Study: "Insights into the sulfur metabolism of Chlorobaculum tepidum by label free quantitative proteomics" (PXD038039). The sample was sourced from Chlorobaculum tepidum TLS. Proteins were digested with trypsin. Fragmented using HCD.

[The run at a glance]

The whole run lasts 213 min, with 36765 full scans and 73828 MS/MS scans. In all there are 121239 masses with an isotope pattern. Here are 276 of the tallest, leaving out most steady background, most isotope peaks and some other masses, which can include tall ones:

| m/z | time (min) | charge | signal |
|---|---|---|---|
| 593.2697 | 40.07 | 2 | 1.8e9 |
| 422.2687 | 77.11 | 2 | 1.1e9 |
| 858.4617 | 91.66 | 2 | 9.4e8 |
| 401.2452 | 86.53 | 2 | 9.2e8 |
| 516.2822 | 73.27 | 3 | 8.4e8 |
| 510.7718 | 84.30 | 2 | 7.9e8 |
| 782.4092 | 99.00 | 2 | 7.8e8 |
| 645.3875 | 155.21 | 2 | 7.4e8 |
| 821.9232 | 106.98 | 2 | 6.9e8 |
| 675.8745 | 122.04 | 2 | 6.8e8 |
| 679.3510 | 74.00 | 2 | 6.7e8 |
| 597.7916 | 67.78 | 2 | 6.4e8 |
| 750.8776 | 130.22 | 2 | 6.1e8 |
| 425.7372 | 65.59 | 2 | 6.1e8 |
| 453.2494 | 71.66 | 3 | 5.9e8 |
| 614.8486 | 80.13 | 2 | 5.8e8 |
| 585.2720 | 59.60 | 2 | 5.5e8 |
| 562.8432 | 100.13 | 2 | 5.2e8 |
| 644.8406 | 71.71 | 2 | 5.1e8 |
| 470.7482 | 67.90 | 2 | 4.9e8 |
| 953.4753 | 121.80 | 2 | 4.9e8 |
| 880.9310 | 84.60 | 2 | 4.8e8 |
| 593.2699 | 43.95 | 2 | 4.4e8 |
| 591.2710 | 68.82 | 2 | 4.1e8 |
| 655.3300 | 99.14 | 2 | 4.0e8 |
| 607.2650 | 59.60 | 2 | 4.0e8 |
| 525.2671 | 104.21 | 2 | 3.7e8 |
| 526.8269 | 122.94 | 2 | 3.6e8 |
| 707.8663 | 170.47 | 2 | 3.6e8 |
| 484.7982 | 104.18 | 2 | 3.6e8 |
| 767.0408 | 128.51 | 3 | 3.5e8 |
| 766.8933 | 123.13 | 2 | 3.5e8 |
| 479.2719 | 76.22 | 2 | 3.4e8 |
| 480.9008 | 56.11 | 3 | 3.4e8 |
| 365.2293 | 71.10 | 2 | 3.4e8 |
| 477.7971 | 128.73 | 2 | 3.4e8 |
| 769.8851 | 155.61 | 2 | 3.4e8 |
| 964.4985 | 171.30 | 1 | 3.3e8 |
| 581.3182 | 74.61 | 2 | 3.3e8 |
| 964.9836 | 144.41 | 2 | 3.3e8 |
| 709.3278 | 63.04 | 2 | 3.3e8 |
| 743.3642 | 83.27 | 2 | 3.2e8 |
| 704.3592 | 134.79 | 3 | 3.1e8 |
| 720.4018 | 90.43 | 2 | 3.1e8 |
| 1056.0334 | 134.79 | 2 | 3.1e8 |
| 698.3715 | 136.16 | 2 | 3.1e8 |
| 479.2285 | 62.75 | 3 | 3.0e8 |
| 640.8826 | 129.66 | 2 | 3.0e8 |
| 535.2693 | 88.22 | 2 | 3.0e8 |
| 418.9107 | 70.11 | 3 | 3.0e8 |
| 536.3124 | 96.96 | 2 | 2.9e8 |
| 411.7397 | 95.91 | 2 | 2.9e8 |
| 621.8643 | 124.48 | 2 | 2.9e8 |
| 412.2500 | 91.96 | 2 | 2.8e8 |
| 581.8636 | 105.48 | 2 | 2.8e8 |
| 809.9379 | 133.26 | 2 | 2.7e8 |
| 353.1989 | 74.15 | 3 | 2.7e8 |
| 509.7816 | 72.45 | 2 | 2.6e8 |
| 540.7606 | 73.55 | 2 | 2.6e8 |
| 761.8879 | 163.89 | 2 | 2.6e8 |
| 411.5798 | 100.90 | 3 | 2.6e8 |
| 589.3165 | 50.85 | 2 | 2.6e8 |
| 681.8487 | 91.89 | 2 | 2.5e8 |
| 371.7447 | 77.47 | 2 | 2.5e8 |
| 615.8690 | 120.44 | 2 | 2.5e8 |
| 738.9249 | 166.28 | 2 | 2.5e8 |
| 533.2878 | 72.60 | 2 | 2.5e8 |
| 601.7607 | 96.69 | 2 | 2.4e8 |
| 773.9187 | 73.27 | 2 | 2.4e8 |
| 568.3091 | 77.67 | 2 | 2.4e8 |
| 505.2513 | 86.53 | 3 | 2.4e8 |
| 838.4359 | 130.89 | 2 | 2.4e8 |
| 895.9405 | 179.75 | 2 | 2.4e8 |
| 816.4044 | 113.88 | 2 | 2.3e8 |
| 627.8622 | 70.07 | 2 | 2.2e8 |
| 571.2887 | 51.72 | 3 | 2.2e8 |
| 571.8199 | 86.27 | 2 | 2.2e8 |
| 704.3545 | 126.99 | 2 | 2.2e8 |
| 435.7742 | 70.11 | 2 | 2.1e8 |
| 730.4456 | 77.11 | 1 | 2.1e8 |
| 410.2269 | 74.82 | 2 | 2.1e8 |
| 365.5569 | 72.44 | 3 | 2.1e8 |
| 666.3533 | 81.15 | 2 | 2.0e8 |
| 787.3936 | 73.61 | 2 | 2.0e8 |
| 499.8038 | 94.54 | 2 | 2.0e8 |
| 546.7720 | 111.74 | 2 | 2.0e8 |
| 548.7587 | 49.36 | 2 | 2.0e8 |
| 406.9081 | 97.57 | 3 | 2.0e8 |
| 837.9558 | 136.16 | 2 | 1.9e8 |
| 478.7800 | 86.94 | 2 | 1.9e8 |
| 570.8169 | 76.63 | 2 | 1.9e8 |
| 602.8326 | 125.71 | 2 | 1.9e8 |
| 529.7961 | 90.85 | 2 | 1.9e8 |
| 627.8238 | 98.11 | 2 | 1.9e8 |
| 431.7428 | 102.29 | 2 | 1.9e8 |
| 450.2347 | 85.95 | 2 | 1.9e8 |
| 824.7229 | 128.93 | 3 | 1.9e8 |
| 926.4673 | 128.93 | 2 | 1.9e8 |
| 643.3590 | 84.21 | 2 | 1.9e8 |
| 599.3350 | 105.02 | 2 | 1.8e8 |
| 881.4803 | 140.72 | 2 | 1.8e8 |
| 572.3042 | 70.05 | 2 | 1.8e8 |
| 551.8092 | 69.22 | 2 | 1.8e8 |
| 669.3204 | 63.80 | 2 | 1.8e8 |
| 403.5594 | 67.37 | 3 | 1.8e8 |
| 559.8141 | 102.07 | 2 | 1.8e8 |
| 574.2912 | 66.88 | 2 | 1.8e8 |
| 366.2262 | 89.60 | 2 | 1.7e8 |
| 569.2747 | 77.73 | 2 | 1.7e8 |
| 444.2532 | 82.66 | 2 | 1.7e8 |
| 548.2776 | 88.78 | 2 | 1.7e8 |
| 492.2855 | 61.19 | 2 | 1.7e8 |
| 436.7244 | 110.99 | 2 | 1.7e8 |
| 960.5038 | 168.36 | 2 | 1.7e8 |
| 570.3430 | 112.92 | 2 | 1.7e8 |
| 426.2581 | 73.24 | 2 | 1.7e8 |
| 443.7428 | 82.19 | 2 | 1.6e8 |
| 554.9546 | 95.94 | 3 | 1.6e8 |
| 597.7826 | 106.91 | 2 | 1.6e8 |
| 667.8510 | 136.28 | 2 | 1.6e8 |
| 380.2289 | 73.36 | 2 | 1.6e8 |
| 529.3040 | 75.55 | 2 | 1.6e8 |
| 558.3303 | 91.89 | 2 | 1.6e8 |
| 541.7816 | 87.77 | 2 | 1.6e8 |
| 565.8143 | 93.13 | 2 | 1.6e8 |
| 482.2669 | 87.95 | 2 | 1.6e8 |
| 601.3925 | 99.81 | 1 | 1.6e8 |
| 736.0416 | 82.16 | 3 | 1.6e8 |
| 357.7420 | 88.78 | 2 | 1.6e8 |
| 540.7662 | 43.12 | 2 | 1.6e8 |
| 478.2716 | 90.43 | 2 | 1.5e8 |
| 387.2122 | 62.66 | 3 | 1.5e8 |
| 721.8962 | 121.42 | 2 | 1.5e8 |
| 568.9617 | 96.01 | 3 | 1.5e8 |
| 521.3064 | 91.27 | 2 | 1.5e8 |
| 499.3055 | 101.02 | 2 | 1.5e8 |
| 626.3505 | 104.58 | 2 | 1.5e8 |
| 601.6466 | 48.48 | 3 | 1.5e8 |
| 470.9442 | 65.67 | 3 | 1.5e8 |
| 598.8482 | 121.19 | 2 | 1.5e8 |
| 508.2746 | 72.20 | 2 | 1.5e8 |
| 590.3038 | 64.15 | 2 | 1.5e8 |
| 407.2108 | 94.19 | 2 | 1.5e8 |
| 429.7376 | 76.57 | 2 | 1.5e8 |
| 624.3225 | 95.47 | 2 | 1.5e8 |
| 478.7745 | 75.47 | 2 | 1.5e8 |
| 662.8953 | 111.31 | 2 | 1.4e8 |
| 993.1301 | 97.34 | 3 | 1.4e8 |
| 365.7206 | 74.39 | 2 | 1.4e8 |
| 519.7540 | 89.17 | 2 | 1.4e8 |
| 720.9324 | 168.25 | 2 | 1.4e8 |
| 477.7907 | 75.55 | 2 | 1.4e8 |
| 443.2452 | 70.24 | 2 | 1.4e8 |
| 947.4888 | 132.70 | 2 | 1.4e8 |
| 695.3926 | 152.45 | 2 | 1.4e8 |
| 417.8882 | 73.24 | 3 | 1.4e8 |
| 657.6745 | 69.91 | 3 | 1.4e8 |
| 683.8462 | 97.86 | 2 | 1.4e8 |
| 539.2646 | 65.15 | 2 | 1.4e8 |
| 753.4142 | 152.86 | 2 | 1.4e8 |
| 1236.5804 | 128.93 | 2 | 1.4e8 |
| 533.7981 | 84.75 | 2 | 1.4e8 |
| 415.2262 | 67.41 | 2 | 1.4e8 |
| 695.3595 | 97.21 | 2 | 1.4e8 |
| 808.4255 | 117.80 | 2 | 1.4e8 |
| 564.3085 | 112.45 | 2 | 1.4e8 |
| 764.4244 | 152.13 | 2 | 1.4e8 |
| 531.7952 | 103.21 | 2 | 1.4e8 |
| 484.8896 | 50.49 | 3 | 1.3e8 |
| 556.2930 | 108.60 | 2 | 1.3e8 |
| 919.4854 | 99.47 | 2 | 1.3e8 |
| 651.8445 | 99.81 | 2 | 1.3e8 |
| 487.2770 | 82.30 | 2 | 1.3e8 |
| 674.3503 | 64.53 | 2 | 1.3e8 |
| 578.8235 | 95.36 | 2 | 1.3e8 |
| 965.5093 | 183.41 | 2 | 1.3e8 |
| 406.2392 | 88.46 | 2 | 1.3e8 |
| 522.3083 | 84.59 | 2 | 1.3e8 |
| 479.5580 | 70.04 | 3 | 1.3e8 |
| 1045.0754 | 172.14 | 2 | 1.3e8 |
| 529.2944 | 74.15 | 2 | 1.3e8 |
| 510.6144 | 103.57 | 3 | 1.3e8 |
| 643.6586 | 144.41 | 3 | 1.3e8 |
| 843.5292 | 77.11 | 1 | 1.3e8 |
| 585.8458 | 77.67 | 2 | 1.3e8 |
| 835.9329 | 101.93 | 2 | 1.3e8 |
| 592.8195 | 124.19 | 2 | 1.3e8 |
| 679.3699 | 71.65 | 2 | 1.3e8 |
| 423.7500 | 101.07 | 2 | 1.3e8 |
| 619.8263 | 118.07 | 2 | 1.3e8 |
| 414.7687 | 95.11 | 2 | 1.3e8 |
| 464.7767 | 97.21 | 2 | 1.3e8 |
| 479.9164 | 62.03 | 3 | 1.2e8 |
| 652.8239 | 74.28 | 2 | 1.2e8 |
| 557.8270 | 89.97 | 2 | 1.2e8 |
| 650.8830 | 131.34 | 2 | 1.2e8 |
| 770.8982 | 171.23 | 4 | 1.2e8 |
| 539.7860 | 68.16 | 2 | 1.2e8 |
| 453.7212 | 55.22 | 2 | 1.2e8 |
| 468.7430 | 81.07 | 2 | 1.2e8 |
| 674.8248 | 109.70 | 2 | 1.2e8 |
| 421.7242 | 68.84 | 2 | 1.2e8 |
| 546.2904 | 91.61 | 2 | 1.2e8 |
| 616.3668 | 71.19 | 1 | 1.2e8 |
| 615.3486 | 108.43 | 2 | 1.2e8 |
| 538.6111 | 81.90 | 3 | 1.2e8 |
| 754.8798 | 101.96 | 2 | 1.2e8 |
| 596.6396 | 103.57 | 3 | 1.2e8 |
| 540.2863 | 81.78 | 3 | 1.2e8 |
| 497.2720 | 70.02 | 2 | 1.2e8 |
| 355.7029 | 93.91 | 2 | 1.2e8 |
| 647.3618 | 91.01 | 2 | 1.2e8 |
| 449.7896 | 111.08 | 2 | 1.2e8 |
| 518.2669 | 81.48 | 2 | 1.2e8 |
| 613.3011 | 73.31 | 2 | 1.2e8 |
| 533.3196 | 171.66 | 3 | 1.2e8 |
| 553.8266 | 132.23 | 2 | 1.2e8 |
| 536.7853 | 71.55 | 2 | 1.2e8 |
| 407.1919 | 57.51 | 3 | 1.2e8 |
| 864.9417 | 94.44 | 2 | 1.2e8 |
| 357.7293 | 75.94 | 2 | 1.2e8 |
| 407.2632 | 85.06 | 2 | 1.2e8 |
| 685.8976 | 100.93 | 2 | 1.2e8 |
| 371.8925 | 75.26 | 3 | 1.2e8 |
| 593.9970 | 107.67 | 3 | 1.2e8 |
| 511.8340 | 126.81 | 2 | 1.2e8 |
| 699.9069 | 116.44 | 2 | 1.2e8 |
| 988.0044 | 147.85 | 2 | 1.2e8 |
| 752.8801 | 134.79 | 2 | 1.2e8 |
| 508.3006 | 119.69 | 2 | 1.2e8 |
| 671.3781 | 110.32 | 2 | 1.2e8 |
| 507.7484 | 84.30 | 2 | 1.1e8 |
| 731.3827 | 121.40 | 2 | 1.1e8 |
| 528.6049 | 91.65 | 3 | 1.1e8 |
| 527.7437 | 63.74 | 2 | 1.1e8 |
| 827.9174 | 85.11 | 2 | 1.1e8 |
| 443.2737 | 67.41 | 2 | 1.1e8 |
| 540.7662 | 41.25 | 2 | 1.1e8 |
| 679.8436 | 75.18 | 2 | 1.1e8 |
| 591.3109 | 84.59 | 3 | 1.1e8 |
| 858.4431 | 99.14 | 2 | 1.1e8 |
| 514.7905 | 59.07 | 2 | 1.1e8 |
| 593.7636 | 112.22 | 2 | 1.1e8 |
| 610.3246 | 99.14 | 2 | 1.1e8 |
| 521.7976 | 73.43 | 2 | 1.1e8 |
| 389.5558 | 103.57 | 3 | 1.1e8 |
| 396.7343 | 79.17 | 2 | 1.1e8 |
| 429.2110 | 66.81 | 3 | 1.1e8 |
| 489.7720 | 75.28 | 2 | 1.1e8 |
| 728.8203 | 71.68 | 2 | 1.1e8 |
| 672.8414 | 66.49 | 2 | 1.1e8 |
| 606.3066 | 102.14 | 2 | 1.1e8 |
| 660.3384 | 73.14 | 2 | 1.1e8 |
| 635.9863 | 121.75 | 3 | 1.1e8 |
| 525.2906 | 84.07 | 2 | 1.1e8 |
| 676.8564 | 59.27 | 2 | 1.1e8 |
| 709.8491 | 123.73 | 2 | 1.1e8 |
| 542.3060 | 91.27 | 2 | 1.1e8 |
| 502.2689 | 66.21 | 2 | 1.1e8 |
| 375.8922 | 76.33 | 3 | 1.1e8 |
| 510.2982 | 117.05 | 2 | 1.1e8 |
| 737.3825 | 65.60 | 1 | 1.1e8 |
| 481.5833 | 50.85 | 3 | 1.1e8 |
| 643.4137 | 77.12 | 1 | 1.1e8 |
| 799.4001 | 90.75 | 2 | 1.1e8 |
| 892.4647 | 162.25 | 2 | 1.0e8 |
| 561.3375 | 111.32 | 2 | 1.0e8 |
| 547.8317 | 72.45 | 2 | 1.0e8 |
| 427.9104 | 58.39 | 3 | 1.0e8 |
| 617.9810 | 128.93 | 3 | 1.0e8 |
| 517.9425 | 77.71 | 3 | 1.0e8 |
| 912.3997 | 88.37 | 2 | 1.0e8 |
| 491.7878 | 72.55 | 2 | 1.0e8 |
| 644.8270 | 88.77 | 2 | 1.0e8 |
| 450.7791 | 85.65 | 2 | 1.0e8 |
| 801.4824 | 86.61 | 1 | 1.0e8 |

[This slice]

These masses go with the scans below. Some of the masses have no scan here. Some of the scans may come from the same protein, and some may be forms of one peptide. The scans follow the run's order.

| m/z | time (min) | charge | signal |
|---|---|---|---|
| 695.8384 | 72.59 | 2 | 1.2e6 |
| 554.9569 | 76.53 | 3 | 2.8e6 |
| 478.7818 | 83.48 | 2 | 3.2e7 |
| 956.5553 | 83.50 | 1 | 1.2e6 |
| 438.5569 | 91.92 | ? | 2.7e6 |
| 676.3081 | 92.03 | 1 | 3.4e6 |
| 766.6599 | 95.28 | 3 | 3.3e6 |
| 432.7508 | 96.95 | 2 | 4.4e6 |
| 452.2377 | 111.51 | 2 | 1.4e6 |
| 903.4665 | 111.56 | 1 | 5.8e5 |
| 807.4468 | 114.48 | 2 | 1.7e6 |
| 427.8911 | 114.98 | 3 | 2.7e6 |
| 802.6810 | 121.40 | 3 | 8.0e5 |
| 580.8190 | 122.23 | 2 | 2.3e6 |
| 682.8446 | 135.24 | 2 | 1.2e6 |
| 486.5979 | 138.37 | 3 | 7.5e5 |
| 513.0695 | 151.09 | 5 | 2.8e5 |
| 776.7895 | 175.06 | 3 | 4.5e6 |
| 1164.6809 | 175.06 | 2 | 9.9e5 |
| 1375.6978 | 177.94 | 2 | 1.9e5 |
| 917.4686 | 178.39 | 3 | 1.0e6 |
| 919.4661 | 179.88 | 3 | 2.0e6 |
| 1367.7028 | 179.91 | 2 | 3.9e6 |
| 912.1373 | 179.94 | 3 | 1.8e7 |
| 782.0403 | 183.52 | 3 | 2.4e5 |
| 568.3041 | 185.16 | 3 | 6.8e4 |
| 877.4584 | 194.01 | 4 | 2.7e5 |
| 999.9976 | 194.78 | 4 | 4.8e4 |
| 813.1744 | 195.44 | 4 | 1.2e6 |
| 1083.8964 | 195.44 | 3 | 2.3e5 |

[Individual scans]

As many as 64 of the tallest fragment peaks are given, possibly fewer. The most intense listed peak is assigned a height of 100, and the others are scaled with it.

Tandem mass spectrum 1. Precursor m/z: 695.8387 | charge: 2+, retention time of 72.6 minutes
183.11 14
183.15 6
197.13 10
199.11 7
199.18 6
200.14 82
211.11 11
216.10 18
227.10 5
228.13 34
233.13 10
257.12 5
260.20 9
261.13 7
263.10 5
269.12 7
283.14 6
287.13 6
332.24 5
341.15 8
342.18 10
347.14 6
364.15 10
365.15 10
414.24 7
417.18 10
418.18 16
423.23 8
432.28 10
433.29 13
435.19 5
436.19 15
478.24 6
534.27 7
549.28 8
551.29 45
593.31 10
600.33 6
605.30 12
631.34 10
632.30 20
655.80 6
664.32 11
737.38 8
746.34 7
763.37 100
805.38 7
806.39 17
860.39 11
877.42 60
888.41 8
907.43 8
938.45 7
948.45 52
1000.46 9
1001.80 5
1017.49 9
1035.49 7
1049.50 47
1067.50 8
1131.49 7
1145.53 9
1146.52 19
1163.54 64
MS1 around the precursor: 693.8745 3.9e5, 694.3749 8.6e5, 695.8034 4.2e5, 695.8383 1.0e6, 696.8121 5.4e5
Peak labels: 423.23 is y_3 +FTR, 551.29 is y_4 +Q, 763.37 is y_6 +PD, 877.42 is y_7 +N, 948.45 is y_8 +A, 1049.50 is y_9 +T, 1163.54 is y_10 +N, 228.13 is b_2 +NL, 342.18 is b_3 +N, 534.27 is y_4-NH3, 746.34 is y_6-NH3, 860.39 is y_7-NH3, 1145.53 is y_10-H2O, 1146.52 is y_10-NH3, 211.11 is b_2-NH3, 200.14 is a_2, 216.10 is int. NT, 269.12 is int. NTA-H2O, 283.14 is int. ANP, 287.13 is int. NTA, 341.15 is int. PDQ
Proposed sequence: NLNTANPDQFTR, 99%
From: NurA domain-containing protein (CT1914, Q8KB75)

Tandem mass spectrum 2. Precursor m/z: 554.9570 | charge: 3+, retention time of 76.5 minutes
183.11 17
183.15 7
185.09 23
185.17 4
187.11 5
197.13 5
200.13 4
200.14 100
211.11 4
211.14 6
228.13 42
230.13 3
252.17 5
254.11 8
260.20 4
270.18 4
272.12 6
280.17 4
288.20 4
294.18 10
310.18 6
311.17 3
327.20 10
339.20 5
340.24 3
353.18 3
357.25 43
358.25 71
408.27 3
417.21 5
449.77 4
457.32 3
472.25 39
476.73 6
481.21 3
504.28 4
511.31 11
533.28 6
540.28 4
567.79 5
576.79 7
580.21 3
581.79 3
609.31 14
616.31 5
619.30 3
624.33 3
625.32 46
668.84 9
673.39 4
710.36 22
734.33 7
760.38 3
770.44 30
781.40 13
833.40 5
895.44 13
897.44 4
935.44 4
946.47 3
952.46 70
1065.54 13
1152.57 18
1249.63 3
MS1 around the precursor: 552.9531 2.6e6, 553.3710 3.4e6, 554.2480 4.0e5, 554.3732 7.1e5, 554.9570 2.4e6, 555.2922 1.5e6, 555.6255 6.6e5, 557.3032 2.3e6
Peak labels: 472.25 is y_4, 609.31 is y_5 +H, 710.36 is y_6 +T, 781.40 is y_7 +A, 895.44 is y_8 +N, 952.46 is y_9 +G, 476.73 is y_9++, 1065.54 is y_10 +I, 533.28 is y_10++, 1152.57 is y_11 +S, 576.79 is y_11++, 1249.63 is y_12 +P, 625.32 is y_12++, 668.84 is y_13++ +S, 228.13 is b_2 +NI, 327.20 is b_3 +V, 935.44 is y_9-NH3, 567.79 is y_11-H2O++, 616.31 is y_12-H2O++, 211.11 is b_2-NH3, 310.18 is b_3-NH3, 200.14 is a_2, 185.09 is int. SP, 187.11 is int. VS, 254.11 is int. SPS-H2O, 272.12 is int. SPS, 540.28 is int. PSIGNA
Proposed sequence: NIVSPSIGNATHPAER, 99%
From: Peptidase, M16 family (CT1932, Q8KB59)

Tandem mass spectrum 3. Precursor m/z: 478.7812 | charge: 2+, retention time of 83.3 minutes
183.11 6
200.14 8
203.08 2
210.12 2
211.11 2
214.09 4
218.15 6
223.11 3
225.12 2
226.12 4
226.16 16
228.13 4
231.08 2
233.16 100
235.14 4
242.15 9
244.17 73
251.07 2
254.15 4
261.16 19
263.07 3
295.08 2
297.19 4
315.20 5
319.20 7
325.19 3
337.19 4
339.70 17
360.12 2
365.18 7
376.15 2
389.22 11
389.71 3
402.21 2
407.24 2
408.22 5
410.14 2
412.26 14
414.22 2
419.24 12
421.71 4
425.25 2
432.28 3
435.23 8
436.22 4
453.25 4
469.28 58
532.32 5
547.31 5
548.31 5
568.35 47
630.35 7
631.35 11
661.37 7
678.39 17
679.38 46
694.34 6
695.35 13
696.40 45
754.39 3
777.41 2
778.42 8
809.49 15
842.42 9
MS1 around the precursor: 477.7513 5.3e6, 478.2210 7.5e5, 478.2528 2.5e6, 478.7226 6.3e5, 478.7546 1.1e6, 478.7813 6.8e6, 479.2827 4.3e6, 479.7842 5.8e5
Peak labels: 244.17 is y_2 +PK, 315.20 is y_3 +A, 412.26 is y_4 +P, 469.28 is y_5 +G, 235.14 is y_5++, 568.35 is y_6 +V, 696.40 is y_7 +Q, 809.49 is y_8 +L, 261.16 is b_2 +FL, 389.22 is b_3 +Q, 226.16 is y_2-H2O, 297.19 is y_3-H2O, 679.38 is y_7-NH3, 233.16 is a_2, 200.14 is int. QV-CO, 226.12 is int. GPA, 228.13 is int. QV, 242.15 is int. LQ, 254.15 is int. VGP, 325.19 is int. VGPA
Proposed sequence: FLQVGPAPK, 99%
From: Ferritin (ftn, Q8KBP5)

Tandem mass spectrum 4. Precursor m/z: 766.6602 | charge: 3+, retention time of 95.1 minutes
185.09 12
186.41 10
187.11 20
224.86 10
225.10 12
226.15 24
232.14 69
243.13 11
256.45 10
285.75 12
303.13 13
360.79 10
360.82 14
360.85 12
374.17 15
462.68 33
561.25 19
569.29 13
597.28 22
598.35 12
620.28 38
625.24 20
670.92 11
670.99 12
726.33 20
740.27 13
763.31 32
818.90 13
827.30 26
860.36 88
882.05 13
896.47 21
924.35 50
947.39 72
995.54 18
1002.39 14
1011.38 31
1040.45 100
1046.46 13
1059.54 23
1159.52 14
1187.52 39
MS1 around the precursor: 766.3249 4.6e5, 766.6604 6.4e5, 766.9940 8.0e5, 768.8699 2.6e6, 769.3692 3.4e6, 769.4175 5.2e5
Peak labels: nothing assigned
Proposed sequence: no confident match
A peptide near this m/z would explain some peaks: MAVSHAEAGADFVSPSDM[Oxidation]MDGR, charge 3, m/z 766.32; its peaks: 232.14 is y_2, 597.28 is b_6, 625.24 is y_5, 726.33 is b_7, 740.27 is y_6, 827.30 is y_7, 924.35 is y_8, 1011.38 is y_9, 1040.45 is b_11, 1187.52 is b_12

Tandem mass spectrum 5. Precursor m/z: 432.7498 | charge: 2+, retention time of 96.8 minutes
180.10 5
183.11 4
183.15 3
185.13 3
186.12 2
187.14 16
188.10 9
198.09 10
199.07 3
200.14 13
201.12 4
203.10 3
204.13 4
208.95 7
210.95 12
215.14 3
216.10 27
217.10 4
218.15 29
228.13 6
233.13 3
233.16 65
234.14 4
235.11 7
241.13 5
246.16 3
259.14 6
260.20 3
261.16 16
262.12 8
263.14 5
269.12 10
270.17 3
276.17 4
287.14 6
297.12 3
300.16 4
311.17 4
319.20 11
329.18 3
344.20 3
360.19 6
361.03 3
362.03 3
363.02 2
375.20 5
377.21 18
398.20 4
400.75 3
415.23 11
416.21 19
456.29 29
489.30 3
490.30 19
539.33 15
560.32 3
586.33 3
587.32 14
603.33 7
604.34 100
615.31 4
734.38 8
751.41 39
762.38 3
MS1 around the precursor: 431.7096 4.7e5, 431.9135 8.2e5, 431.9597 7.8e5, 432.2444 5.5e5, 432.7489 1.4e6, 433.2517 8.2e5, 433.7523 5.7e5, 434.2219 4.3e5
Peak labels: 276.17 is y_2 +TR, 377.21 is y_3 +T, 490.30 is y_4 +L, 604.34 is y_5 +N, 751.41 is y_6 +F, 261.16 is b_2 +LF, 375.20 is b_3 +N, 259.14 is y_2-NH3, 360.19 is y_3-NH3, 586.33 is y_5-H2O, 587.32 is y_5-NH3, 734.38 is y_6-NH3, 233.16 is a_2, 187.14 is int. LT-CO, 200.14 is int. NL-CO, 203.10 is int. TT, 215.14 is int. LT, 228.13 is int. NL, 262.12 is int. FN, 311.17 is int. NLT-H2O, 329.18 is int. NLT
Proposed sequence: LFNLTTR, 99%
From: Glycosyl transferase (CT0317, Q8KFK9)

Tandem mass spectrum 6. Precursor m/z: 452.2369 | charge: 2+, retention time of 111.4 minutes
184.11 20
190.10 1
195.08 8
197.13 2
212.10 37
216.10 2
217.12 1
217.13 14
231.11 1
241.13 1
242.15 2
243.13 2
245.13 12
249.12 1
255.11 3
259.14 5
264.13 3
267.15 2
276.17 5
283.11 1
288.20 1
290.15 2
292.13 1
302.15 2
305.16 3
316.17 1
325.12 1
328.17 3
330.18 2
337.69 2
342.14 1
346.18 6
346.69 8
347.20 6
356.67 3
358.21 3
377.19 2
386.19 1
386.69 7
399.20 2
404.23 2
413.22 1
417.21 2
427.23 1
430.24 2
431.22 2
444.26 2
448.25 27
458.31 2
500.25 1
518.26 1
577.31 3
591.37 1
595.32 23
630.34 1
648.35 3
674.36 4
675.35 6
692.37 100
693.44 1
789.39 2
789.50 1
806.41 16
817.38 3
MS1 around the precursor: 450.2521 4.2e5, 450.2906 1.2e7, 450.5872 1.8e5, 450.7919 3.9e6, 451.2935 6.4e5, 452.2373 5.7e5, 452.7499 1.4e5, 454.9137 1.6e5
Peak labels: 276.17 is y_2 +TR, 347.20 is y_3 +A, 448.25 is y_4 +T, 595.32 is y_5 +F, 692.37 is y_6 +P, 346.69 is y_6++, 806.41 is y_7 +N, 212.10 is b_2 +PN, 259.14 is y_2-NH3, 330.18 is y_3-NH3, 430.24 is y_4-H2O, 431.22 is y_4-NH3, 577.31 is y_5-H2O, 674.36 is y_6-H2O, 675.35 is y_6-NH3, 337.69 is y_6-H2O++, 789.39 is y_7-NH3, 195.08 is b_2-NH3, 292.13 is b_3-NH3, 184.11 is a_2, 217.13 is int. PF-CO, 231.11 is int. FT-H2O, 245.13 is int. PF, 249.12 is int. FT, 328.17 is int. PFT-H2O, 346.18 is int. PFT, 417.21 is int. PFTA, 518.26 is int. PFTAT
Proposed sequence: PNPFTATR, 99%
From: Para-aminobenzoate/anthranilate synthase glutamine amidotransferase (pabA, Q8KC61)

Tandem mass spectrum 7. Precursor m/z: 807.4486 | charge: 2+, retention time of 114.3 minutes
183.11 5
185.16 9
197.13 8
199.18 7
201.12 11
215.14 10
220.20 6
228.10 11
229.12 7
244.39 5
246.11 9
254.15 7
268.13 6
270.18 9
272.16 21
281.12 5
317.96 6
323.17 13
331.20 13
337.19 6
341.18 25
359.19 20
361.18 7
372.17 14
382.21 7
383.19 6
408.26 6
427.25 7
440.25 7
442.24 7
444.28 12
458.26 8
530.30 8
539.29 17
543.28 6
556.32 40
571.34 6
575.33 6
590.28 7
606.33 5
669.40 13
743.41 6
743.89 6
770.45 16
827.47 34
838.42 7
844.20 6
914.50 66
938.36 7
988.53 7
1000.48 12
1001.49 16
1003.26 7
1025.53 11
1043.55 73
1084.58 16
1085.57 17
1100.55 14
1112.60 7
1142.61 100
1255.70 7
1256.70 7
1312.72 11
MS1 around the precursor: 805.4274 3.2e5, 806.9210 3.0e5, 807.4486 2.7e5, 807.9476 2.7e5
Peak labels: 556.32 is y_5, 669.40 is y_6 +L, 770.45 is y_7 +T, 827.47 is y_8 +G, 914.50 is y_9 +S, 1043.55 is y_10 +E, 1142.61 is y_11 +V, 1255.70 is y_12 +I, 1312.72 is y_13 +G, 201.12 is b_2 +LS, 359.19 is b_4 +TG, 571.34 is b_6 +IV, 442.24 is y_4-NH3, 539.29 is y_5-NH3, 1025.53 is y_10-H2O, 183.11 is b_2-H2O, 341.18 is b_4-H2O, 331.20 is a_4, 197.13 is int. TL-H2O, 215.14 is int. TL, 228.10 is int. STG-H2O, 229.12 is int. VE, 246.11 is int. STG, 254.15 is int. TGI-H2O, 270.18 is int. GIV, 272.16 is int. TGI, 382.21 is int. LPNG, 1256.70 is y_12 isotope
Proposed sequence: LSTGIVESGTLPNGLR, 99%
From: Peptidase, M16 family (CT1932, Q8KB59)

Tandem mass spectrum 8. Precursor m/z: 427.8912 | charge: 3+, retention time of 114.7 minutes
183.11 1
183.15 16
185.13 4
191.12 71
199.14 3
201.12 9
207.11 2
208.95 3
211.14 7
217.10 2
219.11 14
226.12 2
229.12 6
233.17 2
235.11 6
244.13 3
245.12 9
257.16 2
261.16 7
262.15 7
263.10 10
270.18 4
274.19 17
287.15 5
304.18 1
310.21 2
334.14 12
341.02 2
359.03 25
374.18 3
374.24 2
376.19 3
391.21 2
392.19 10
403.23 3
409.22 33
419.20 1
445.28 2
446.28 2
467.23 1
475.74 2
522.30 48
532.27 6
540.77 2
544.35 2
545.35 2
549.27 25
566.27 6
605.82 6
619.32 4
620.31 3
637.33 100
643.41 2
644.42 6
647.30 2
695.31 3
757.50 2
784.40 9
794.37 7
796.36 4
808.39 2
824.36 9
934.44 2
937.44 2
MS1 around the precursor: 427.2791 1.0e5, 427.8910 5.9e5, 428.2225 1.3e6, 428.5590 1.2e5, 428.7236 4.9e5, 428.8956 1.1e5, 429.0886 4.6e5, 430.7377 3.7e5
Peak labels: 274.19 is y_2 +VR, 403.23 is y_3 +E, 532.27 is y_4 +E, 647.30 is y_5 +D, 794.37 is y_6 +F, 475.74 is y_7++ +R, 549.27 is y_8++ +F, 605.82 is y_9++ +L, 185.13 is b_2 +AL, 257.16 is y_2-NH3, 467.23 is y_7-NH3++
Proposed sequence: ALFRFDEEVR, 90%
From: Ferritin (ftn, Q8KBP5)
Looks chimeric with: AFDIFSR, charge 2, m/z 428.22; its peaks: 219.11 is b_2, 262.15 is y_2, 334.14 is b_3, 409.22 is y_3, 522.30 is y_4, 637.33 is y_5, 784.40 is y_6

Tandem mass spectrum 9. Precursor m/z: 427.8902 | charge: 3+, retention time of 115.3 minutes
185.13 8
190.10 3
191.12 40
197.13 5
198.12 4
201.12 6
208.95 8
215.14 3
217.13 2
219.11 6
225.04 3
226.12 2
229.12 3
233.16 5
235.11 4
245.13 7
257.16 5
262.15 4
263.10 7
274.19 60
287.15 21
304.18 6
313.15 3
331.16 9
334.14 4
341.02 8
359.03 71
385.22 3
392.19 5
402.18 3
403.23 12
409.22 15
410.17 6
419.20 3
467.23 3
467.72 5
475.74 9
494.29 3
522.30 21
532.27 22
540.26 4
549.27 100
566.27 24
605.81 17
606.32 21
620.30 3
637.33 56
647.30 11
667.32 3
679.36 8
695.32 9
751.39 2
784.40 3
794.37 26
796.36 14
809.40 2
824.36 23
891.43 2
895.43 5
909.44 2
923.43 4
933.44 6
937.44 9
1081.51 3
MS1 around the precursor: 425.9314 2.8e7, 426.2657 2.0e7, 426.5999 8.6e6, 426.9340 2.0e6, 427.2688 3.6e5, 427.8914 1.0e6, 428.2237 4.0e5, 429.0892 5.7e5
Same precursor as scan 8. The peaks in common include scan 8's y_2, y_3, y_4, y_5, y_6, y_7++, y_8++ and y_9++.
Peak labels: 274.19 is y_2 +VR, 403.23 is y_3 +E, 532.27 is y_4 +E, 647.30 is y_5 +D, 794.37 is y_6 +F, 475.74 is y_7++ +R, 549.27 is y_8++ +F, 605.81 is y_9++ +L, 185.13 is b_2 +AL, 257.16 is y_2-NH3, 385.22 is y_3-H2O, 933.44 is y_7-NH3, 467.23 is y_7-NH3++, 540.26 is y_8-H2O++, 419.20 is int. RFD, 566.27 is int. FRFD, 606.32 is y_9++ isotope
Proposed sequence: ALFRFDEEVR, 99%
From: Ferritin (ftn, Q8KBP5)

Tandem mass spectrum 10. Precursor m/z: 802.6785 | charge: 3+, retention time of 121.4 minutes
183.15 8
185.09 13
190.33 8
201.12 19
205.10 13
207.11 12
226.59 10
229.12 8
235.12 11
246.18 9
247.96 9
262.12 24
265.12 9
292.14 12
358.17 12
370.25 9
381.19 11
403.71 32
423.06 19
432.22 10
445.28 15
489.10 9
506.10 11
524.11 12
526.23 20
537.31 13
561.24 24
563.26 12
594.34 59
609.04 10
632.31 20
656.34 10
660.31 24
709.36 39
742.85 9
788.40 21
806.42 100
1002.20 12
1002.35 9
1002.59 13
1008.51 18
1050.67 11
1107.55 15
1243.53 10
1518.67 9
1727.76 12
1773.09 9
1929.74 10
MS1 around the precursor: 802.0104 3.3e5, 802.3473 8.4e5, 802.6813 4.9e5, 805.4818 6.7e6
Peak labels: nothing assigned
Proposed sequence: no reliable match

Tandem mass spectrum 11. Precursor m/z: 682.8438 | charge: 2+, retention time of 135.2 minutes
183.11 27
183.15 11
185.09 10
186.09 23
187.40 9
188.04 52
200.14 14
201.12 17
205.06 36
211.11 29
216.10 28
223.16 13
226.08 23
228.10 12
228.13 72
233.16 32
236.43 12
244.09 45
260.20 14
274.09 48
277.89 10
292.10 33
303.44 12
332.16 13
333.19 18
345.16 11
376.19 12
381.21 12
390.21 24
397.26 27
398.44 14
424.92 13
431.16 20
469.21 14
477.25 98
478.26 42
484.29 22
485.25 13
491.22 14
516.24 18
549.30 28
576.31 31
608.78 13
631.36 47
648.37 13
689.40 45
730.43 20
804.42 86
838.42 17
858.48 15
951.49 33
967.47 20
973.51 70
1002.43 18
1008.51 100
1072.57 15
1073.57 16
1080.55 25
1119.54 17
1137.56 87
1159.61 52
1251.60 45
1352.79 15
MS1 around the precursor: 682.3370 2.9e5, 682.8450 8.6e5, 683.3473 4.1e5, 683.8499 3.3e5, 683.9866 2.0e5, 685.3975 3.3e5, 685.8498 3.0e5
Peak labels: 333.19 is y_2 +WK, 390.21 is y_3 +G, 477.25 is y_4 +S, 576.31 is y_5 +V, 689.40 is y_6 +L, 804.42 is y_7 +D, 951.49 is y_8 +F, 1008.51 is y_9 +G, 1137.56 is y_10 +E, 1251.60 is y_11 +N, 228.13 is b_2 +IN, 1119.54 is y_10-H2O, 211.11 is b_2-NH3, 200.14 is a_2, 376.19 is int. FDL
Proposed sequence: INEGFDLVSGWK, 99%
From: Glycosyl transferase (CT0317, Q8KFK9)

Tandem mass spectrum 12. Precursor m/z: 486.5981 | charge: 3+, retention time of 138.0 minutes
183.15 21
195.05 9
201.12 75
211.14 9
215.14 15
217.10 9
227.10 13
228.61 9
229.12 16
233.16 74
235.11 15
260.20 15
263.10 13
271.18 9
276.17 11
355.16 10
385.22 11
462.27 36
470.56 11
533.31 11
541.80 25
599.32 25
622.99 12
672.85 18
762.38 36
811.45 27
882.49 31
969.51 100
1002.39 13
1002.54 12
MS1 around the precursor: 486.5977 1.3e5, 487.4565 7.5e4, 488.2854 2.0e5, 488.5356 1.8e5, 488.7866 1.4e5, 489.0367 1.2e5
Peak labels: 811.45 is y_6, 882.49 is y_7 +A, 969.51 is y_8 +S, 541.80 is y_9++ +L, 599.32 is y_10++ +D, 672.85 is y_11++ +F, 233.16 is a_2, 201.12 is int. LS, 229.12 is int. DL, 235.11 is int. AY, 263.10 is int. FD
Proposed sequence: LFDLSAYRPFTK, 99%
From: Peptidase, M16 family (CT1932, Q8KB59)

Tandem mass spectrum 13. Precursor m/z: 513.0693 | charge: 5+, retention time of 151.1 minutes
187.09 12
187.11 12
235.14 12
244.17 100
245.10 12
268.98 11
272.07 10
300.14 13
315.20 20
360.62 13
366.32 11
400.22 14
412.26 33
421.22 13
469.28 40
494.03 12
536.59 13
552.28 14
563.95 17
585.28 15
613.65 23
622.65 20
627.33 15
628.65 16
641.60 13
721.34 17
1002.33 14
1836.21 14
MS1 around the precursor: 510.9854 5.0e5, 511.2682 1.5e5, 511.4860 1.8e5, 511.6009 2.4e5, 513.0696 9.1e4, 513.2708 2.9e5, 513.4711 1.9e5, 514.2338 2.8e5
Against scan 3, this peptide measures about 1604.76 Da heavier. The peaks in common include scan 3's y_2, y_3, y_4, y_5 and y_5++.
Peak labels: 244.17 is y_2 +PK, 315.20 is y_3 +A, 412.26 is y_4 +P, 469.28 is y_5 +G, 235.14 is y_5++, 187.11 is b_2 +SV, 622.65 is b_15+++, 245.10 is int. PM[Oxidation]
Proposed sequence: SVLHHEHHQQKPM[Oxidation]FLQVGPAPK, 90%
From: Ferritin (ftn, Q8KBP5)

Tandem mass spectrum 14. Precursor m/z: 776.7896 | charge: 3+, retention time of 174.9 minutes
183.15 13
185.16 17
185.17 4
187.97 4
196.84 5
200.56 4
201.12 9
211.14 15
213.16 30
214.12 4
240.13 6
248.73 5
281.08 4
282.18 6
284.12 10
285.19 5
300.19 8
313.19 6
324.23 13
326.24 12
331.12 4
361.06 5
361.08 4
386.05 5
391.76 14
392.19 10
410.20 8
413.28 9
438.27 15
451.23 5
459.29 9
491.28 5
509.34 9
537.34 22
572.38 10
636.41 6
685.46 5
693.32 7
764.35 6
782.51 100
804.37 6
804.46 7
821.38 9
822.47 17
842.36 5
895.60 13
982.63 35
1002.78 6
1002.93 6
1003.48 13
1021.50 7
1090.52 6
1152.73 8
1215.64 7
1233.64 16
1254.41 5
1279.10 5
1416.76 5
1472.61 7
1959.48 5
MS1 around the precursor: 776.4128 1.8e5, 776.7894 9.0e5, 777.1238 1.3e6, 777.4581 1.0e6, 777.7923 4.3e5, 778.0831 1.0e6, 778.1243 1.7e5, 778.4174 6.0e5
Peak labels: 459.29 is y_4, 572.38 is y_5 +I, 685.46 is y_6 +L, 782.51 is y_7 +P, 391.76 is y_7++, 895.60 is y_8 +I, 982.63 is y_9 +S, 1152.73 is y_11 +GI, 213.16 is b_2 +IV, 326.24 is b_3 +I, 413.28 is b_4 +S, 822.47 is b_9, 1233.64 is b_14, 1215.64 is b_14-H2O, 185.16 is a_2, 183.15 is int. IP-CO, 201.12 is int. IS, 211.14 is int. IP, 214.12 is int. NV, 282.18 is int. VIS-H2O, 284.12 is int. PAD, 300.19 is int. VIS, 313.19 is int. NVV, 324.23 is int. IPL, 410.20 is int. PGPGT, 438.27 is int. PLIN, 537.34 is int. PLINV, 636.41 is int. PLINVV
Proposed sequence: IVISPGPGTPADAGISIPLINVVK, 99%
From: Para-aminobenzoate/anthranilate synthase glutamine amidotransferase (pabA, Q8KC61)

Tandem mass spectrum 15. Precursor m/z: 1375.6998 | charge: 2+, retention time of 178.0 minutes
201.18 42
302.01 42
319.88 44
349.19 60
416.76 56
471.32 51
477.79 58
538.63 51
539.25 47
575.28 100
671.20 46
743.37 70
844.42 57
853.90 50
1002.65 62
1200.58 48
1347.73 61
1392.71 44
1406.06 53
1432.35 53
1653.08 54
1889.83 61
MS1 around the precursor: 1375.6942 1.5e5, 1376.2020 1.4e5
Peak labels: nothing assigned
Proposed sequence: unknown

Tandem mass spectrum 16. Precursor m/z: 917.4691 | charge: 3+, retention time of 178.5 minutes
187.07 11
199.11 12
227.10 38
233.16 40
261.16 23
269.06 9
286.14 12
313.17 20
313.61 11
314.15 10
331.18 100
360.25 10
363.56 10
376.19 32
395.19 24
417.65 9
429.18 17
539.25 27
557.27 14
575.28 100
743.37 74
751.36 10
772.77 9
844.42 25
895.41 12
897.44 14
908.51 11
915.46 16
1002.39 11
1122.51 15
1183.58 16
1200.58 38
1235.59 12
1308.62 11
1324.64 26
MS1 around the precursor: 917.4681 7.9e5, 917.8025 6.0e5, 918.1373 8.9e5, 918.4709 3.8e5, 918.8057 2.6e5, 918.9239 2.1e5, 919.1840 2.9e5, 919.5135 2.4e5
Peak labels: 575.28 is y_4, 743.37 is y_6 +PA, 844.42 is y_7 +T, 915.46 is y_8 +A, 1200.58 is y_11 +GEV, 261.16 is b_2 +LF, 376.19 is b_3 +D, 539.25 is b_4 +Y, 895.41 is b_7 +INE, 1324.64 is b_12, 331.18 is y_2-H2O, 557.27 is y_4-H2O, 897.44 is y_8-H2O, 1122.51 is b_10-H2O, 1235.59 is b_11-H2O, 233.16 is a_2, 187.07 is int. GE, 199.11 is int. TP, 227.10 is int. PE, 286.14 is int. GEV, 395.19 is int. PAPE, 429.18 is int. PEW[Oxidation]
Proposed sequence: LFDYINETGSLALIGEVATPAPEW[Oxidation]K, 40%; or none of these, 60%
From: Ferritin (ftn, Q8KBP5), if the peptide is right

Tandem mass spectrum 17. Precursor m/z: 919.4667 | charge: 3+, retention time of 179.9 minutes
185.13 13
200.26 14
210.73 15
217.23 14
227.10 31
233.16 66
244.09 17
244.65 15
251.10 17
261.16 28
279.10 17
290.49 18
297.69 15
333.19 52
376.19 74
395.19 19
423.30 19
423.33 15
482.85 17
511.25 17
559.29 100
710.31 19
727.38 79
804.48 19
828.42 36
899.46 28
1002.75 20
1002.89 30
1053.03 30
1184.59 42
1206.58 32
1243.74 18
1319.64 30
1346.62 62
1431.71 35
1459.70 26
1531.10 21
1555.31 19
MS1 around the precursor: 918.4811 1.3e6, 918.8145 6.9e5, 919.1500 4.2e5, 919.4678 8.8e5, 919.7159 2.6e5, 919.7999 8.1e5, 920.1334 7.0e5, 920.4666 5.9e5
Peak labels: 333.19 is y_2 +WK, 559.29 is y_4 +PE, 727.38 is y_6 +PA, 828.42 is y_7 +T, 899.46 is y_8 +A, 1184.59 is y_11 +GEV, 1053.03 is y_20++, 261.16 is b_2 +LF, 376.19 is b_3 +D, 1346.62 is b_12, 1459.70 is b_13 +L, 233.16 is a_2, 1431.71 is a_13, 185.13 is int. LA, 227.10 is int. PE, 251.10 is int. DY-CO, 279.10 is int. DY, 395.19 is int. PAPE
Proposed sequence: LFDYINETGSLALIGEVATPAPEWK with a sodium ion in place of a proton (+21.982 Da) (unlocalised), 40%; or none of these, 60%
From: Ferritin (ftn, Q8KBP5), if the peptide is right

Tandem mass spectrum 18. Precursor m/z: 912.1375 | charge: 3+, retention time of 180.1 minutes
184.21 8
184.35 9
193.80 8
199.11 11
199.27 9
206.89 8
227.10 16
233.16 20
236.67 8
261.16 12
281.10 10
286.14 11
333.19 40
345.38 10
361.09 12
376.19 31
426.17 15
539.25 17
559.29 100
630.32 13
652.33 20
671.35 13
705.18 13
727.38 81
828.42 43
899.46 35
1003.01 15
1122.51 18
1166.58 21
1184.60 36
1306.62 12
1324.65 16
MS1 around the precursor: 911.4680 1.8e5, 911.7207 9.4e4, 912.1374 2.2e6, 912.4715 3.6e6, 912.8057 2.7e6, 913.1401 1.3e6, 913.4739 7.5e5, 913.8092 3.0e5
Peak labels: 333.19 is y_2 +WK, 559.29 is y_4 +PE, 630.32 is y_5 +A, 727.38 is y_6 +P, 828.42 is y_7 +T, 899.46 is y_8 +A, 1184.60 is y_11 +GEV, 261.16 is b_2 +LF, 376.19 is b_3 +D, 539.25 is b_4 +Y, 652.33 is b_5 +I, 1324.65 is b_12, 1166.58 is y_11-H2O, 1122.51 is b_10-H2O, 1306.62 is b_12-H2O, 233.16 is a_2, 199.11 is int. TP, 227.10 is int. PE, 286.14 is int. GEV, 426.17 is int. FDY
Proposed sequence: LFDYINETGSLALIGEVATPAPEWK, 99%
From: Ferritin (ftn, Q8KBP5)

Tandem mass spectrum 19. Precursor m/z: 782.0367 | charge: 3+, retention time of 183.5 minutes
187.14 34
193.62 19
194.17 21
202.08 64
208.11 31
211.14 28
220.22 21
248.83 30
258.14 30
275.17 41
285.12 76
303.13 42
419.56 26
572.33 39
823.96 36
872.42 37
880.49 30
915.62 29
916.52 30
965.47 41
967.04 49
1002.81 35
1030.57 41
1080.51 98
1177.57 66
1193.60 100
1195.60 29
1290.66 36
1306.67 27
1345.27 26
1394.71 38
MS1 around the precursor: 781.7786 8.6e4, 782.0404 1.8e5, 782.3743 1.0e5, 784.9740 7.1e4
Peak labels: 572.33 is y_4, 965.47 is y_7 +TYE, 1080.51 is y_8 +D, 1193.60 is y_9 +L, 1306.67 is y_10 +L, 202.08 is b_2 +SN, 303.13 is b_3 +T, 285.12 is b_3-H2O
Proposed sequence: SNTIFSDGESLLDTYEHLFR, 90%
From: NurA domain-containing protein (CT1914, Q8KB75)

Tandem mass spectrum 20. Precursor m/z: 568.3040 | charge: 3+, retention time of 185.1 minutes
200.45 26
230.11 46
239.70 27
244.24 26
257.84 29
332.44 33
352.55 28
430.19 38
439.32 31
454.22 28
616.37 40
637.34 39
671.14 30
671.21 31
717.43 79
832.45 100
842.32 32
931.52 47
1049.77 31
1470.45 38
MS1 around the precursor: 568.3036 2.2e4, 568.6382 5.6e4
Peak labels: 616.37 is y_5, 717.43 is y_6 +T, 832.45 is y_7 +D, 931.52 is y_8 +V, 637.34 is y_11++ +NDL, 230.11 is b_2 +TQ, 430.19 is int. SIND
Proposed sequence: TQSINDLVDTALREK, 90%
From: Ferritin (ftn, Q8KBP5)

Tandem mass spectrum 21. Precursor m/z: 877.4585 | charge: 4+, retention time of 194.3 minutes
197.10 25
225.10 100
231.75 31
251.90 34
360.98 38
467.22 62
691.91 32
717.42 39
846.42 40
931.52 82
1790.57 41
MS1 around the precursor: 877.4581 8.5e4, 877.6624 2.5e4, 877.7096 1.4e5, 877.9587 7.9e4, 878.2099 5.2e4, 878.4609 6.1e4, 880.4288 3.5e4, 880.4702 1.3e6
Peak labels: 717.42 is y_6, 931.52 is y_8 +VD, 225.10 is b_2 +SH, 467.22 is b_4 +IE, 846.42 is b_15++, 197.10 is a_2
Proposed sequence: SHIELLEAAYNHELAITQSINDLVDTALREK, 60%; or none of these, 40%
From: Ferritin (ftn, Q8KBP5), if the peptide is right

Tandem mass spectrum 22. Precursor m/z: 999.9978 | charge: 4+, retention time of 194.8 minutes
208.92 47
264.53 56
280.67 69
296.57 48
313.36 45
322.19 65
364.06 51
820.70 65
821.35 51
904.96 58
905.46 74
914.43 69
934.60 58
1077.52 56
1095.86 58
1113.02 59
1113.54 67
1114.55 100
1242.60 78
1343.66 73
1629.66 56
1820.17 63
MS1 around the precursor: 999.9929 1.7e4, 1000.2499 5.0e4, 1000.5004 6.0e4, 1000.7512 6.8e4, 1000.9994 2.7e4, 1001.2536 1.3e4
Peak labels: 322.19 is y_2 +FR, 914.43 is y_8, 1114.55 is y_10 +SL, 1242.60 is y_11 +Q, 1343.66 is y_12 +T, 904.96 is b_16++, 1095.86 is b_29+++, 905.46 is y_16-NH3++, 1077.52 is b_19-NH3++, 1113.02 is b_20-NH3++
Proposed sequence: LNHQVNFEAASAHLYLQM[Oxidation]SAWLLTQSLDSTAAFFR, 60%; or none of these, 40%
From: Ferritin (ftn, Q8KBP5), if the peptide is right

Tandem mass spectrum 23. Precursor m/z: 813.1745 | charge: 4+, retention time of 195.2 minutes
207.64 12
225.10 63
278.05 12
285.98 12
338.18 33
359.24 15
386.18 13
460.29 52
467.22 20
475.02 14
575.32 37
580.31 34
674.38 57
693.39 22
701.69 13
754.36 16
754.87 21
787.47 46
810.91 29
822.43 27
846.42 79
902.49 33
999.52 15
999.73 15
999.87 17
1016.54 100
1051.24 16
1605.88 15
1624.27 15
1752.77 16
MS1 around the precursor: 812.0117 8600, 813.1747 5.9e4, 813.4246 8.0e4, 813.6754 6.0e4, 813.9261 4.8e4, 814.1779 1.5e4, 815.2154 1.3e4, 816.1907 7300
Peak labels: 359.24 is y_3 +ALR, 460.29 is y_4 +T, 575.32 is y_5 +D, 674.38 is y_6 +V, 787.47 is y_7 +L, 902.49 is y_8 +D, 1016.54 is y_9 +N, 225.10 is b_2 +SH, 338.18 is b_3 +I, 467.22 is b_4 +E, 580.31 is b_5 +L, 693.39 is b_6 +L, 822.43 is b_7 +E, 754.36 is b_13++, 810.91 is b_14++ +L, 846.42 is b_15++ +A, 999.52 is y_9-NH3, 754.87 is b_13++ isotope
Proposed sequence: SHIELLEAAYNHELAITQSINDLVDTALR, 99%
From: Ferritin (ftn, Q8KBP5)

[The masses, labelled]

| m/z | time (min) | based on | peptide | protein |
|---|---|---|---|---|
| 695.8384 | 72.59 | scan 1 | NLNTANPDQFTR | NurA domain-containing protein (Q8KB75) |
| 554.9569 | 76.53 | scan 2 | NIVSPSIGNATHPAER | Peptidase, M16 family (Q8KB59) |
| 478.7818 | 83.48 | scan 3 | FLQVGPAPK | ftn |
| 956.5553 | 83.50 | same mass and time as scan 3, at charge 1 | FLQVGPAPK | ftn |
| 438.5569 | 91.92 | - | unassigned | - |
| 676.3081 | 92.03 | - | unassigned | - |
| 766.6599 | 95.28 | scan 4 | unassigned | - |
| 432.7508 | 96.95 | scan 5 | LFNLTTR | Glycosyl transferase (Q8KFK9) |
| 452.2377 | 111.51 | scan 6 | PNPFTATR | pabA |
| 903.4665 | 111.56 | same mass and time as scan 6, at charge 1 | PNPFTATR | pabA |
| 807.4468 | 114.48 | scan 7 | LSTGIVESGTLPNGLR | Peptidase, M16 family (Q8KB59) |
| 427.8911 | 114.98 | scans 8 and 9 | ALFRFDEEVR | ftn |
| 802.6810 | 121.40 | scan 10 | unassigned | - |
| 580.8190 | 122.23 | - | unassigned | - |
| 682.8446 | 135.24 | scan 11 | INEGFDLVSGWK | Glycosyl transferase (Q8KFK9) |
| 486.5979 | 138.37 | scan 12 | LFDLSAYRPFTK | Peptidase, M16 family (Q8KB59) |
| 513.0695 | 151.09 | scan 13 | SVLHHEHHQQKPM[Oxidation]FLQVGPAPK | ftn |
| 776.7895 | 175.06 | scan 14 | IVISPGPGTPADAGISIPLINVVK | pabA |
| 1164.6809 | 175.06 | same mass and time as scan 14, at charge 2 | IVISPGPGTPADAGISIPLINVVK | pabA |
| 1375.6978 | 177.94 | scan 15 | unassigned | - |
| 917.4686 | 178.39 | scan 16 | LFDYINETGSLALIGEVATPAPEW[Oxidation]K (only a guess) | ftn, if the peptide is right |
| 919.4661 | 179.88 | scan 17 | LFDYINETGSLALIGEVATPAPEWK plus a sodium ion in place of a proton (+21.982 Da), site not determined (only a guess) | ftn, if the peptide is right |
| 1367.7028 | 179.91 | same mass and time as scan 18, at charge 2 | LFDYINETGSLALIGEVATPAPEWK | ftn |
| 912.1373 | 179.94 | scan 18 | LFDYINETGSLALIGEVATPAPEWK | ftn |
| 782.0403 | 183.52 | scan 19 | SNTIFSDGESLLDTYEHLFR | NurA domain-containing protein (Q8KB75) |
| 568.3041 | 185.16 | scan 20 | TQSINDLVDTALREK | ftn |
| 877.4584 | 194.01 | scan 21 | SHIELLEAAYNHELAITQSINDLVDTALREK (uncertain) | ftn, if the peptide is right |
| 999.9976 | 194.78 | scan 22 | LNHQVNFEAASAHLYLQM[Oxidation]SAWLLTQSLDSTAAFFR (uncertain) | ftn, if the peptide is right |
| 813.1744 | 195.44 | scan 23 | SHIELLEAAYNHELAITQSINDLVDTALR | ftn |
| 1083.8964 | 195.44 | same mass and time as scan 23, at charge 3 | SHIELLEAAYNHELAITQSINDLVDTALR | ftn |

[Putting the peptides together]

- Scans 1 and 19: 2 peptides of NurA domain-containing protein (CT1914, Q8KB75). These scans cover residues 151-170 and 390-401 of its 455 residues.
- Scans 2, 7 and 12: 3 peptides of Peptidase, M16 family (CT1932, Q8KB59). These scans cover residues 12-43 and 251-262 of its 442 residues.
- Scans 3, 8, 9, 13, 18, 20 and 23: 6 peptides of Ferritin (ftn, Q8KBP5). These scans cover residues 57-112, 151-160 and 162-183 of its 203 residues. Scans 16, 17, 21 and 22 may belong here too.
- Scans 5 and 11: 2 peptides of Glycosyl transferase (CT0317, Q8KFK9). These scans cover residues 118-129 and 144-150 of its 328 residues.
- Scans 6 and 14: 2 peptides of Para-aminobenzoate/anthranilate synthase glutamine amidotransferase (pabA, Q8KC61). These scans cover residues 47-70 and 119-126 of its 187 residues.